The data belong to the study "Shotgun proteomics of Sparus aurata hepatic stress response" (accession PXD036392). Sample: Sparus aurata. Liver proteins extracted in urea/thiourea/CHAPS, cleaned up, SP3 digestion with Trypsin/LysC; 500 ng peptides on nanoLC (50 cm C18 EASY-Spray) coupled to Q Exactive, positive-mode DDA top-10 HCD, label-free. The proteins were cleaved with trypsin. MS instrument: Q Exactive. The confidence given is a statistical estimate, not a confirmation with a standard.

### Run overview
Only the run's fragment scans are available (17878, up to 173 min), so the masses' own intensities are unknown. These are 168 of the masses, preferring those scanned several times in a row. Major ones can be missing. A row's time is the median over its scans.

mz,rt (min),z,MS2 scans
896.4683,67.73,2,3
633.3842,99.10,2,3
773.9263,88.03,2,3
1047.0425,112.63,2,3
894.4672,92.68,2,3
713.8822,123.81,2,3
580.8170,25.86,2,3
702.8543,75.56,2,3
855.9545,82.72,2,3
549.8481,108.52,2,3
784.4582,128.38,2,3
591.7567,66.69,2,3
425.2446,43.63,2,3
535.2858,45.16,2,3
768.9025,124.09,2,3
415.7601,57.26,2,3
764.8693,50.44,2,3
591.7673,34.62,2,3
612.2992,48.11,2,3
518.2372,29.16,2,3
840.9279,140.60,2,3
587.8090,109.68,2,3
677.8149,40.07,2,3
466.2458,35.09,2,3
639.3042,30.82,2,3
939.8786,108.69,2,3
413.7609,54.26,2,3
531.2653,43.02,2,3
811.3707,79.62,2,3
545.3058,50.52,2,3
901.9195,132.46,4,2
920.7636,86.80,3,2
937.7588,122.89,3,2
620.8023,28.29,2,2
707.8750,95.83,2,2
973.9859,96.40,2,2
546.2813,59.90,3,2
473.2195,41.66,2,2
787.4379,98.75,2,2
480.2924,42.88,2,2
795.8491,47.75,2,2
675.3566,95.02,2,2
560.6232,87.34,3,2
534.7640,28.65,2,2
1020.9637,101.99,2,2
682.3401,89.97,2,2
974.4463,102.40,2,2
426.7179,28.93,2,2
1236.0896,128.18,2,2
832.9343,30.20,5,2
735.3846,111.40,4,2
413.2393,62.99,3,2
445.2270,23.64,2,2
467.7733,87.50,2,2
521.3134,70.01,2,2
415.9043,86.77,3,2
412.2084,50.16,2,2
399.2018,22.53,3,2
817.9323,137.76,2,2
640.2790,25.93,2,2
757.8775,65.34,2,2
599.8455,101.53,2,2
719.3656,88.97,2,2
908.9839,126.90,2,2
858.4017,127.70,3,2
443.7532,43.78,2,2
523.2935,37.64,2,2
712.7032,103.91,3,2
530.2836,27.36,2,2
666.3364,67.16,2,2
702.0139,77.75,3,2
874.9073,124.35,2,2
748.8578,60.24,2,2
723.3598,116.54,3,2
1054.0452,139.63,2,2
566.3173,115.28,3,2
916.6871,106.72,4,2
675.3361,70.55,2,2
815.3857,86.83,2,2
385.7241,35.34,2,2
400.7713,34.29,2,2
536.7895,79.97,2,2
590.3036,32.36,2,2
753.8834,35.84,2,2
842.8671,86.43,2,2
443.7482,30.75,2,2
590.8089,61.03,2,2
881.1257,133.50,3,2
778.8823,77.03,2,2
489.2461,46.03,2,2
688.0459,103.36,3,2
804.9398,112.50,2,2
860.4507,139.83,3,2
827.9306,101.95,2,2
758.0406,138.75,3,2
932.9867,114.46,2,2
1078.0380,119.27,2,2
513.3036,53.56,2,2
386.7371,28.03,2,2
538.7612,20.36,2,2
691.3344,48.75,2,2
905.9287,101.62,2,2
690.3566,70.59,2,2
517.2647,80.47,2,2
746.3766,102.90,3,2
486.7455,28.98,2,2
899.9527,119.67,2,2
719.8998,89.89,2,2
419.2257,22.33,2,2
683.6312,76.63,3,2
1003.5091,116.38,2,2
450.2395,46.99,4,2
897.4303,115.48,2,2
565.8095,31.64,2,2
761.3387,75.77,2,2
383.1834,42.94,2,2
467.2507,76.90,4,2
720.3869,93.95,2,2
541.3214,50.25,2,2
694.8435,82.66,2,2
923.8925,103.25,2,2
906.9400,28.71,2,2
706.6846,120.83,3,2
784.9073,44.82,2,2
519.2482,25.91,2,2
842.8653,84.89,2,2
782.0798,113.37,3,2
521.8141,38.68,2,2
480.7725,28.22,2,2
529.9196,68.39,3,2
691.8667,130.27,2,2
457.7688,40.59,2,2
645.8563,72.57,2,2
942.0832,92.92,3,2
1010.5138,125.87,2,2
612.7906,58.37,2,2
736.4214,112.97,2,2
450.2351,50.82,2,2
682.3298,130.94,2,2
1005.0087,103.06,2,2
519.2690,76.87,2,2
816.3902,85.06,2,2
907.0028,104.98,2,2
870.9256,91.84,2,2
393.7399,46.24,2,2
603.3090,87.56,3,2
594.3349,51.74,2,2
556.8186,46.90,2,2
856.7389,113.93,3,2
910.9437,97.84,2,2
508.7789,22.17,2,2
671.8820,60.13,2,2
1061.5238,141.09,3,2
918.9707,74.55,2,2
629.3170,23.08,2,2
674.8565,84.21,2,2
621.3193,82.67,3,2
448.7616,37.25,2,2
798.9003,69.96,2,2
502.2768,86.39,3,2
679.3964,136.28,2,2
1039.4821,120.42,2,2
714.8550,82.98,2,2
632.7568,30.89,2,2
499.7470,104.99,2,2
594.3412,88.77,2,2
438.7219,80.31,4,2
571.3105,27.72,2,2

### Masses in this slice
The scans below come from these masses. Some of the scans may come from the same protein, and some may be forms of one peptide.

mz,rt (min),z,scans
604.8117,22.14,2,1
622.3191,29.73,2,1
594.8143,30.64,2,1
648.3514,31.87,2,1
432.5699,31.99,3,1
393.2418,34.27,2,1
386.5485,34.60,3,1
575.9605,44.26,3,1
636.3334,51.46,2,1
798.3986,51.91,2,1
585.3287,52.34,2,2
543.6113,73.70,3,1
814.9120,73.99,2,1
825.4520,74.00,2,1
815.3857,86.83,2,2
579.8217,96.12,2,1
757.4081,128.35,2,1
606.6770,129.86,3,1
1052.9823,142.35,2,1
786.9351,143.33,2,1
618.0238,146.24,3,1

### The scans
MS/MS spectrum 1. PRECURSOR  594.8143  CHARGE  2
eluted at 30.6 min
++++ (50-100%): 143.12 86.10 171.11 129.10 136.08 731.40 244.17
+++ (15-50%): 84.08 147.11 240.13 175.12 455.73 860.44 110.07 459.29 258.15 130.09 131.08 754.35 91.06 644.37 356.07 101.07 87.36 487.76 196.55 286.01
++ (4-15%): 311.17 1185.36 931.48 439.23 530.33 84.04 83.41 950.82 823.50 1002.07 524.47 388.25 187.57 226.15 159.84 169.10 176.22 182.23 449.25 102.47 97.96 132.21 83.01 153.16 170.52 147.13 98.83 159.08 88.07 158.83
Interpreted peaks: y1 at 147.11, y4 at 388.25, y5 at 459.29, y6 at 530.33, y7 at 644.37, y8 at 731.40, y9 at 860.44, y10 at 931.48, b2 at 171.11, b3 at 258.15, y1-H2O at 129.10, y1-NH3 at 130.09, b3-H2O at 240.13, b4-H2O at 311.17, a2 at 143.12, int(SA-CO) at 131.08, int(SA) at 159.08, imm(E-H2O) at 84.04, imm(K-NH3) at 84.08, imm(L/I) at 86.10
Possible peptides:
#1 GLSAESNAAAAVK - high, 99%
From: hexokinase (HKDC1, A0A671YNT2)

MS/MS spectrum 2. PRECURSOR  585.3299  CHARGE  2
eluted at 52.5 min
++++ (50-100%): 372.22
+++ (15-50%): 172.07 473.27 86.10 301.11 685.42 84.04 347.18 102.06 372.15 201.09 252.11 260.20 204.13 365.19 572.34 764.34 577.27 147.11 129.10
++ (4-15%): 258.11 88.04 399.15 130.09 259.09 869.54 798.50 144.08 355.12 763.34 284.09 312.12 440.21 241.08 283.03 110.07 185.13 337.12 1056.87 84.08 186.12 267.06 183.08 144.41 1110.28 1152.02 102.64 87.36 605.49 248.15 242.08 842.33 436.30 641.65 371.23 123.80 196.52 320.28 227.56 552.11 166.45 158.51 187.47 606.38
Interpreted peaks: y1 at 147.11, y2 at 204.13, y4 at 372.22, y5 at 473.27, y6 at 572.34, y7 at 685.42, y8 at 798.50, y9 at 869.54, b2 at 172.07, b3 at 301.11, b4 at 372.15, y1-H2O at 129.10, y1-NH3 at 130.09, y2-H2O at 186.12, b3-NH3 at 284.09, b4-NH3 at 355.12, a2 at 144.08, int(EA-H2O) at 183.08, int(AL) at 185.13, int(EA) at 201.09, int(GEA) at 258.11, imm(E-H2O) at 84.04, imm(K-NH3) at 84.08, imm(L/I) at 86.10, imm(E) at 102.06
Possible peptides:
#1 NGEALLVTPAGK - high, 99%
From: 15-hydroxyprostaglandin dehydrogenase [NAD(+)] (zgc:56585, A0A671YDM0)

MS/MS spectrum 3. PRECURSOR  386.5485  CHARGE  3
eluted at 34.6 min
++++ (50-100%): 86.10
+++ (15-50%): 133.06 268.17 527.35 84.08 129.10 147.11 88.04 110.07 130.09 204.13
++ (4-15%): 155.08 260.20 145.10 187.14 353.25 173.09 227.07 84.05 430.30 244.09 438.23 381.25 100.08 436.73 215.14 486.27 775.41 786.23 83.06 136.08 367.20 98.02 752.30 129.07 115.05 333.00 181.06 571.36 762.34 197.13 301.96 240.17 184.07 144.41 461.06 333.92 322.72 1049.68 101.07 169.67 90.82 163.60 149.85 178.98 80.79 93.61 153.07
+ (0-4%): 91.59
Interpreted peaks: y1 at 147.11, y2 at 204.13, y3 at 367.20, y4 at 438.23, y7 at 775.41, y8++ at 436.73, b2 at 173.09, y1-H2O at 129.10, y1-NH3 at 130.09, b2-H2O at 155.08, b3-H2O at 268.17, a2 at 145.10, int(TI-CO) at 187.14, int(TI-H2O) at 197.13, int(TI) at 215.14, imm(K-NH3) at 84.08, imm(L/I) at 86.10, imm(H) at 110.07, imm(Y) at 136.08
Possible peptides:
#1 ATIPSHLAYGK - high, 99%
From: peptidylprolyl isomerase (fkbp11, A0A671X563)

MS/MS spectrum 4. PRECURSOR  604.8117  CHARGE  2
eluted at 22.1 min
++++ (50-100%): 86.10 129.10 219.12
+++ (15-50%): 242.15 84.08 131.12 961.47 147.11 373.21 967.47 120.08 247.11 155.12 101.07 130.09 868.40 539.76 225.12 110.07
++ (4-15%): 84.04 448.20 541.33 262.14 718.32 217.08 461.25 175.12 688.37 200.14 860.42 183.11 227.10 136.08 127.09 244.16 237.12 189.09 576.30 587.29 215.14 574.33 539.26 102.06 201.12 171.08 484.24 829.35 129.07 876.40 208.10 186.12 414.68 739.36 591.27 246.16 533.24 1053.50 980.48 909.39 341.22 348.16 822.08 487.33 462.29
Interpreted peaks: y1 at 147.11, y2 at 262.14, y4 at 448.20, y5 at 576.30, y6 at 739.36, y7 at 868.40, y8 at 967.47, y8++ at 484.24, b2 at 242.15, b3 at 341.22, y1-H2O at 129.10, y1-NH3 at 130.09, y9-H2O++ at 539.26, y9-NH3++ at 539.76, b2-NH3 at 225.12, imm(E-H2O) at 84.04, imm(K-NH3) at 84.08, imm(L/I) at 86.10, imm(Q) at 101.07, imm(E) at 102.06, imm(Y) at 136.08
Possible peptides:
#1 IQVEYKGEDK - high, 99%
From: Heat shock cognate 70-kd protein, tandem duplicate 2 (A0A671VT69)

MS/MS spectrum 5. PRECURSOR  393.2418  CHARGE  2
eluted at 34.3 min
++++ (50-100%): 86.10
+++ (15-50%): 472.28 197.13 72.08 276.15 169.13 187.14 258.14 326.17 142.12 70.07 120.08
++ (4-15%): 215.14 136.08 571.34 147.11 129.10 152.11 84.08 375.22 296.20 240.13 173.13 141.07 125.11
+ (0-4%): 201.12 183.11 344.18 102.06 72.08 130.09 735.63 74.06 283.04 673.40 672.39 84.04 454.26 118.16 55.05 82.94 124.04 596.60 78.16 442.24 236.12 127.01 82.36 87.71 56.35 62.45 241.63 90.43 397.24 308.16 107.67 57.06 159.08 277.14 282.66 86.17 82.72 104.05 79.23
Interpreted peaks: y1 at 147.11, y2 at 276.15, y3 at 375.22, y4 at 472.28, y5 at 571.34, y6 at 672.39, b2 at 215.14, y1-H2O at 129.10, y1-NH3 at 130.09, y2-H2O at 258.14, y4-H2O at 454.26, b2-H2O at 197.13, b3-H2O at 296.20, a2 at 187.14, int(TV-CO) at 173.13, int(TV-H2O) at 183.11, int(TV) at 201.12, int(PVE-H2O) at 308.16, int(PVE) at 326.17, int(TVPV) at 397.24, imm(P) at 70.07, imm(V) at 72.08, imm(T) at 74.06, imm(E-H2O) at 84.04, imm(K-NH3) at 84.08, imm(L/I) at 86.10, imm(E) at 102.06
Possible peptides:
#1 LTVPVEK - high, 99%
From: Kynurenine 3-monooxygenase (KMO, A0A671TRG2)

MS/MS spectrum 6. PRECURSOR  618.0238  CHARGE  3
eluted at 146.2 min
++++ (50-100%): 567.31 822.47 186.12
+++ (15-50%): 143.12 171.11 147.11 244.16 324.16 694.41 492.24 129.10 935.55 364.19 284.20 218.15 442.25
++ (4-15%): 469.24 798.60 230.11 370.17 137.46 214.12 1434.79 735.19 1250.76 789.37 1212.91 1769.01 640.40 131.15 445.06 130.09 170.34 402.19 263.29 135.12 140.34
Interpreted peaks: y1 at 147.11, y2 at 218.15, y6 at 694.41, y8 at 822.47, y9 at 935.55, b2 at 171.11, b3 at 284.20, y1-H2O at 129.10, y1-NH3 at 130.09, a2 at 143.12, int(ATG) at 230.11, int(SYL) at 364.19
Possible peptides:
#1 GLLFSATGAVLGASYLLAK - fairly high, 90%
From: Kynurenine 3-monooxygenase (KMO, A0A671TRG2)

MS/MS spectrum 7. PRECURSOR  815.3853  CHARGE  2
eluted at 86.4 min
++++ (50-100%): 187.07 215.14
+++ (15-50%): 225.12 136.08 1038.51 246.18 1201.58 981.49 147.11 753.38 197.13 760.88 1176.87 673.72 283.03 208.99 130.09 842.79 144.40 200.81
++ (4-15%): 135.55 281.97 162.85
Interpreted peaks: y1 at 147.11, y2 at 246.18, y6 at 753.38, y8 at 981.49, y9 at 1038.51, y10 at 1201.58, y1-NH3 at 130.09, b2-H2O at 225.12, a2 at 215.14, int(GE) at 187.07, imm(Y) at 136.08
Possible peptides:
#1 ELGEYGLDNYTEVK - fairly high, 90%
From: aldehyde dehydrogenase (NAD(+)) (ALDH2, A0A671XID6)

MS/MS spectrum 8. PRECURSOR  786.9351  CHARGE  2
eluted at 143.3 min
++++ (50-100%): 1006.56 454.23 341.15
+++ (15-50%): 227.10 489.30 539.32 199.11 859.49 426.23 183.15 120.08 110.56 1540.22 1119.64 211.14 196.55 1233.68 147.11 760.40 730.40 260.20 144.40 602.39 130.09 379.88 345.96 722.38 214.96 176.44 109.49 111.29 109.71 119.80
Interpreted peaks: y1 at 147.11, y2 at 260.20, y4 at 489.30, y5 at 602.39, y7 at 859.49, y8 at 1006.56, y9 at 1119.64, y10 at 1233.68, y12++ at 730.40, b2 at 211.14, b4 at 454.23, y1-NH3 at 130.09, a2 at 183.15, a4 at 426.23, int(PE-CO) at 199.11, int(PE) at 227.10, int(PEN) at 341.15, imm(F) at 120.08
Possible peptides:
#1 LPENLFQELTQLK - high, 99%
From: LRRCT domain-containing protein (A0A671WBN0)

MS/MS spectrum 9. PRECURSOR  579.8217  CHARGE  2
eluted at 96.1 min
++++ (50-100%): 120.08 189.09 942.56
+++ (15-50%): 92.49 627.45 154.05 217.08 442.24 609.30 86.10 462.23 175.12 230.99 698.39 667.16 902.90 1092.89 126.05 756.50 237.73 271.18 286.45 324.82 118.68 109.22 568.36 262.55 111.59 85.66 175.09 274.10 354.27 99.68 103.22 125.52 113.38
Interpreted peaks: nothing assigned
Possible peptides: not identified

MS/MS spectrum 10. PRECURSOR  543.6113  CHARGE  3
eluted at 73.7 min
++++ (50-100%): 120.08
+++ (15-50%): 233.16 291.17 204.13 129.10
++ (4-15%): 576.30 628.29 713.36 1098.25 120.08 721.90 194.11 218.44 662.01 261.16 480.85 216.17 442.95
Interpreted peaks: y2 at 204.13, y3 at 291.17, y6 at 576.30, y7 at 713.36, y11++ at 628.29, b2 at 261.16, y1-H2O at 129.10, a2 at 233.16, imm(F) at 120.08
Possible peptides:
#1 LFINNQWHDAVSGK - fairly high, 90%
From: aldehyde dehydrogenase (NAD(+)) (ALDH2, A0A671XID6)

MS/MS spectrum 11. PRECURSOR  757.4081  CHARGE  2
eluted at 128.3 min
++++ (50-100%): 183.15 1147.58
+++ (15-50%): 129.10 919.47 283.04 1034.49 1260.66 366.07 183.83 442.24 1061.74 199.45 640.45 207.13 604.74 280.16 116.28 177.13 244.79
Interpreted peaks: y8 at 919.47, y9 at 1034.49, y10 at 1147.58, y11 at 1260.66, a2 at 129.10
Possible peptides:
#1 GVPLLDTLDLTDNK - fairly high, 90%
From: LRRCT domain-containing protein (A0A671WBN0)

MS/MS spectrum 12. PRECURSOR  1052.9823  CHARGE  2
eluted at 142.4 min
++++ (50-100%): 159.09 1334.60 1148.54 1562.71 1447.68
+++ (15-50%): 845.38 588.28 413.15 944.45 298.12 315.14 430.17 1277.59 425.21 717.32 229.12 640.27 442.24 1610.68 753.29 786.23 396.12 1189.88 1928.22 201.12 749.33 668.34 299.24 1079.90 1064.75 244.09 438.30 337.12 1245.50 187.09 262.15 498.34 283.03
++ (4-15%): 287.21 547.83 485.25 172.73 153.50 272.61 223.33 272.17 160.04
Interpreted peaks: y2 at 262.15, y3 at 425.21, y4 at 588.28, y5 at 717.32, y6 at 845.38, y7 at 944.45, y9 at 1148.54, y10 at 1277.59, y11 at 1334.60, y12 at 1447.68, y13 at 1562.71, b2 at 229.12, b5-H2O at 640.27, a2 at 201.12, int(QD) at 244.09, int(WQ) at 315.14, int(WQD) at 430.17, imm(W) at 159.09
Possible peptides:
#1 EVWQDLGEGFVQEYYSR - high, 99%
From: NTF2-related export protein (LOC115578888, A0A671U1T9)

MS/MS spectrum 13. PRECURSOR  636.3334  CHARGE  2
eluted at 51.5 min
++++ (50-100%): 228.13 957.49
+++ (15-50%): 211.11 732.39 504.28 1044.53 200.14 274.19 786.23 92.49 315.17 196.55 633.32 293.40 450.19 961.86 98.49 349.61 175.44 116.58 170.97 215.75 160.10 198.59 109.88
Interpreted peaks: y2 at 274.19, y4 at 504.28, y5 at 633.32, y6 at 732.39, y9 at 957.49, y10 at 1044.53, b2 at 228.13, b3 at 315.17, b2-NH3 at 211.11, a2 at 200.14
Possible peptides:
#1 NLSPGAVETEVR - high, 99%
From: Coatomer subunit alpha (COPA, A0A671W9R9)

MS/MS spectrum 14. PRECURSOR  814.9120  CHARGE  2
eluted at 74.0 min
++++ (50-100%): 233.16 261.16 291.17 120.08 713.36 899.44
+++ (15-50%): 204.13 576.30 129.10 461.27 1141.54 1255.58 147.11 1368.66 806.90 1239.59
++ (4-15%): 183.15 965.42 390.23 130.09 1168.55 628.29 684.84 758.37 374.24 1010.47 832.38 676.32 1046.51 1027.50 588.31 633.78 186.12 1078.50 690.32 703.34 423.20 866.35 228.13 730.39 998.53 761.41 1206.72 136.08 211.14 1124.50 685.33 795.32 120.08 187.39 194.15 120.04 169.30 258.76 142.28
The same neutral mass as scan 10, in a different charge state and at about the same time. Shared peaks include scan 10's b2, y2, y3, y6, y7 and y11++.
Interpreted peaks: y1 at 147.11, y2 at 204.13, y3 at 291.17, y4 at 390.23, y5 at 461.27, y6 at 576.30, y7 at 713.36, y8 at 899.44, y9 at 1027.50, y10 at 1141.54, y11 at 1255.58, y11++ at 628.29, y12 at 1368.66, y12++ at 684.84, y13++ at 758.37, b2 at 261.16, b3 at 374.24, b6 at 730.39, b9 at 1168.55, b10 at 1239.59, y1-H2O at 129.10, y1-NH3 at 130.09, y2-H2O at 186.12, y9-NH3 at 1010.47, y10-NH3 at 1124.50, y12-NH3++ at 676.32, a2 at 233.16, int(IN) at 228.13, int(HDAV) at 423.20, imm(F) at 120.08
Possible peptides:
#1 LFINNQWHDAVSGK - high, 99%
From: aldehyde dehydrogenase (NAD(+)) (ALDH2, A0A671XID6)

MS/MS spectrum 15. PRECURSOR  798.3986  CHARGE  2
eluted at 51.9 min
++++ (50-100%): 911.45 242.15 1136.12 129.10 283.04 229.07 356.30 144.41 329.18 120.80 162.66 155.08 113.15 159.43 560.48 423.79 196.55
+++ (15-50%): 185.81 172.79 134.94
Interpreted peaks: y9 at 911.45, b2 at 242.15, b3 at 329.18, y1-H2O at 129.10
Possible peptides:
#1 LQSLDQGSAEYGVTK - low, 60%
From: Cathepsin F (ctsf, A0A671YBA4), if the peptide is right

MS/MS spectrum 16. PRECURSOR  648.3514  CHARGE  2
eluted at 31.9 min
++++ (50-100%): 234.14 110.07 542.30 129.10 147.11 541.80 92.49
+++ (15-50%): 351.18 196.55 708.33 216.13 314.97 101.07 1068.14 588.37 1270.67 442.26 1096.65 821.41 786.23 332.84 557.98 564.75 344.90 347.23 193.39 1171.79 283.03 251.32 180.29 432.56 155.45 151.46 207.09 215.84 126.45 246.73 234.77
Interpreted peaks: y1 at 147.11, y2 at 234.14, y3 at 347.23, y5 at 588.37, y9++ at 541.80, b3 at 351.18, b6 at 708.33, b7 at 821.41, y1-H2O at 129.10, y2-H2O at 216.13, imm(Q) at 101.07, imm(H) at 110.07, y9++ iso1 at 542.30
Possible peptides:
#1 VNHEEVLQISK - high, 99%
From: Purine nucleoside phosphorylase (pnp4b, A0A671UJG9)

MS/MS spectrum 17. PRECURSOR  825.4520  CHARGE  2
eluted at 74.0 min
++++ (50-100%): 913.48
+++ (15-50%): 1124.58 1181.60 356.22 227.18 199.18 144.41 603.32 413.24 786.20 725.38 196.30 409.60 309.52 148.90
Interpreted peaks: y5 at 603.32, y8 at 913.48, y10 at 1124.58, y11 at 1181.60, b2 at 227.18, b3 at 356.22, a2 at 199.18, int(LELG) at 413.24
Possible peptides:
#1 LLELGPNPNVAQQTR - fairly high, 90%
From: Coatomer subunit alpha (COPA, A0A671W9R9)

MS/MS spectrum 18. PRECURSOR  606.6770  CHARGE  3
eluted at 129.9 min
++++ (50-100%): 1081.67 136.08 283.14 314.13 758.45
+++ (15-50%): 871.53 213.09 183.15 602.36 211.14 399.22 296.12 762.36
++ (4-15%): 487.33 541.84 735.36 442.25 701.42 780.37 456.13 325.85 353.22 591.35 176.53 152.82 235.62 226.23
Interpreted peaks: y4 at 487.33, y5 at 602.36, y6 at 701.42, y7 at 758.45, y8 at 871.53, y10 at 1081.67, a2 at 283.14, int(IP-CO) at 183.15, int(IP) at 211.14, int(PD) at 213.09, int(PDT-H2O) at 296.12, int(PDT) at 314.13, int(VDAL) at 399.22, imm(Y) at 136.08
Possible peptides:
#1 YFPDTIPLIGVDALKR - fairly high, 90%
From: Kynurenine 3-monooxygenase (KMO, A0A671TRG2)

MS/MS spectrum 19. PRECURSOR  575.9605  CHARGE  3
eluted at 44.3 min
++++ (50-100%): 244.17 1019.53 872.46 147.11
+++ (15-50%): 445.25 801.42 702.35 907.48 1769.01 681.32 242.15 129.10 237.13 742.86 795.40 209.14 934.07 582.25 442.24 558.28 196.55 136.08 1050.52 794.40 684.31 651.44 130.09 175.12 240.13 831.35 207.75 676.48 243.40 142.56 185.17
Interpreted peaks: y1 at 175.12, y4 at 445.25, y6 at 702.35, y7 at 801.42, y8 at 872.46, y9 at 1019.53, y13++ at 742.86, b2 at 242.15
Possible peptides:
#1 LQEAQHFAVQEVGNR - high, 99%
From: UBX domain-containing protein 4 (ubxn4, A0A671VIU3)

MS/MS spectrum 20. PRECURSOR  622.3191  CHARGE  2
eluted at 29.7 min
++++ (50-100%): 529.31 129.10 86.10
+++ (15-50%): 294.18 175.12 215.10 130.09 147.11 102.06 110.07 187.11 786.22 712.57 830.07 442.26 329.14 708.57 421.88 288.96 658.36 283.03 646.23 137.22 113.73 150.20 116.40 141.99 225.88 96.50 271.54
Interpreted peaks: nothing assigned
Possible peptides: no peptide assigned

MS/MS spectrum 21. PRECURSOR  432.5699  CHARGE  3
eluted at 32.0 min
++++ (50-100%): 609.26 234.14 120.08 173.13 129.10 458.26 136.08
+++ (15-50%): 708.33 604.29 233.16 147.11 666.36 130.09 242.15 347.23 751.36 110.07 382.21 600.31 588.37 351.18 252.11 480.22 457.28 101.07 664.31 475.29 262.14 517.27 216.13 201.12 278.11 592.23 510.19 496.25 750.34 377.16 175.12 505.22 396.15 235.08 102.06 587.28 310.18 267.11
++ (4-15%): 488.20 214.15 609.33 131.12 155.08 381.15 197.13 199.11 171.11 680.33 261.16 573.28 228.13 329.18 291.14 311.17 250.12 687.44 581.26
The same neutral mass as scan 16, at another charge and at about the same time. Shared peaks include scan 16's b3, b6, y1, y2, y3 and y5.
Interpreted peaks: y1 at 147.11, y2 at 234.14, y3 at 347.23, y4 at 475.29, y5 at 588.37, y6 at 687.44, b3 at 351.18, b4 at 480.22, b5 at 609.26, b6 at 708.33, y1-H2O at 129.10, y1-NH3 at 130.09, y2-H2O at 216.13, y4-H2O at 457.28, y4-NH3 at 458.26, b5-NH3 at 592.23, a5 at 581.26, a6 at 680.33, int(QIS-H2O) at 311.17, int(QIS) at 329.18, int(NHE) at 381.15, int(HEE) at 396.15, int(NHEE) at 510.19, imm(Q) at 101.07, imm(E) at 102.06, imm(H) at 110.07
Possible peptides:
#1 VNHEEVLQISK - high, 99%
From: Purine nucleoside phosphorylase (pnp4b, A0A671UJG9)

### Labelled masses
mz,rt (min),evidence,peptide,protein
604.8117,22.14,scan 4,IQVEYKGEDK,"Heat shock cognate 70-kd protein, tandem duplicate 2 (A0A671VT69)"
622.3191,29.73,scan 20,unknown,-
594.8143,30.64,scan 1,GLSAESNAAAAVK,HKDC1
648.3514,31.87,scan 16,VNHEEVLQISK,pnp4b
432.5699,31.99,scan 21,VNHEEVLQISK,pnp4b
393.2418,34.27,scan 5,LTVPVEK,KMO
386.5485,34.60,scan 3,ATIPSHLAYGK,fkbp11
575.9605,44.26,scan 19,LQEAQHFAVQEVGNR,ubxn4
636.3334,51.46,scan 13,NLSPGAVETEVR,COPA
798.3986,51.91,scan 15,LQSLDQGSAEYGVTK (uncertain),"ctsf, if the peptide is right"
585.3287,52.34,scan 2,NGEALLVTPAGK,15-hydroxyprostaglandin dehydrogenase [NAD(+)] (A0A671YDM0)
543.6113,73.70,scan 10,LFINNQWHDAVSGK,ALDH2
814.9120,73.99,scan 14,LFINNQWHDAVSGK,ALDH2
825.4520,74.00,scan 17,LLELGPNPNVAQQTR,COPA
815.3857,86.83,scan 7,ELGEYGLDNYTEVK,ALDH2
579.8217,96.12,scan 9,unknown,-
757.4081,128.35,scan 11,GVPLLDTLDLTDNK,LRRCT domain-containing protein (A0A671WBN0)
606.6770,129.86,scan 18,YFPDTIPLIGVDALKR,KMO
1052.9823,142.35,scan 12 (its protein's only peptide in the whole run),EVWQDLGEGFVQEYYSR,NTF2-related export protein (A0A671U1T9) (rests on one peptide)
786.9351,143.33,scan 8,LPENLFQELTQLK,LRRCT domain-containing protein (A0A671WBN0)
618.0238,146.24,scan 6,GLLFSATGAVLGASYLLAK,KMO

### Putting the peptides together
- Scans 5, 6 and 18: 3 peptides of Kynurenine 3-monooxygenase (KMO, A0A671TRG2). These scans cover residues 263-278, 428-446 and 454-460 of its 471 residues.
- Scans 7, 10 and 14: 2 peptides of aldehyde dehydrogenase (NAD(+)) (ALDH2, A0A671XID6). These scans cover residues 43-56 and 497-510 of its 521 residues.
- Scans 8 and 11: 2 peptides of LRRCT domain-containing protein (A0A671WBN0). These scans cover residues 114-127 and 250-262 of its 348 residues.
- Scans 13 and 17: 2 peptides of Coatomer subunit alpha (COPA, A0A671W9R9). These scans cover residues 171-182 and 1126-1140 of its 1222 residues.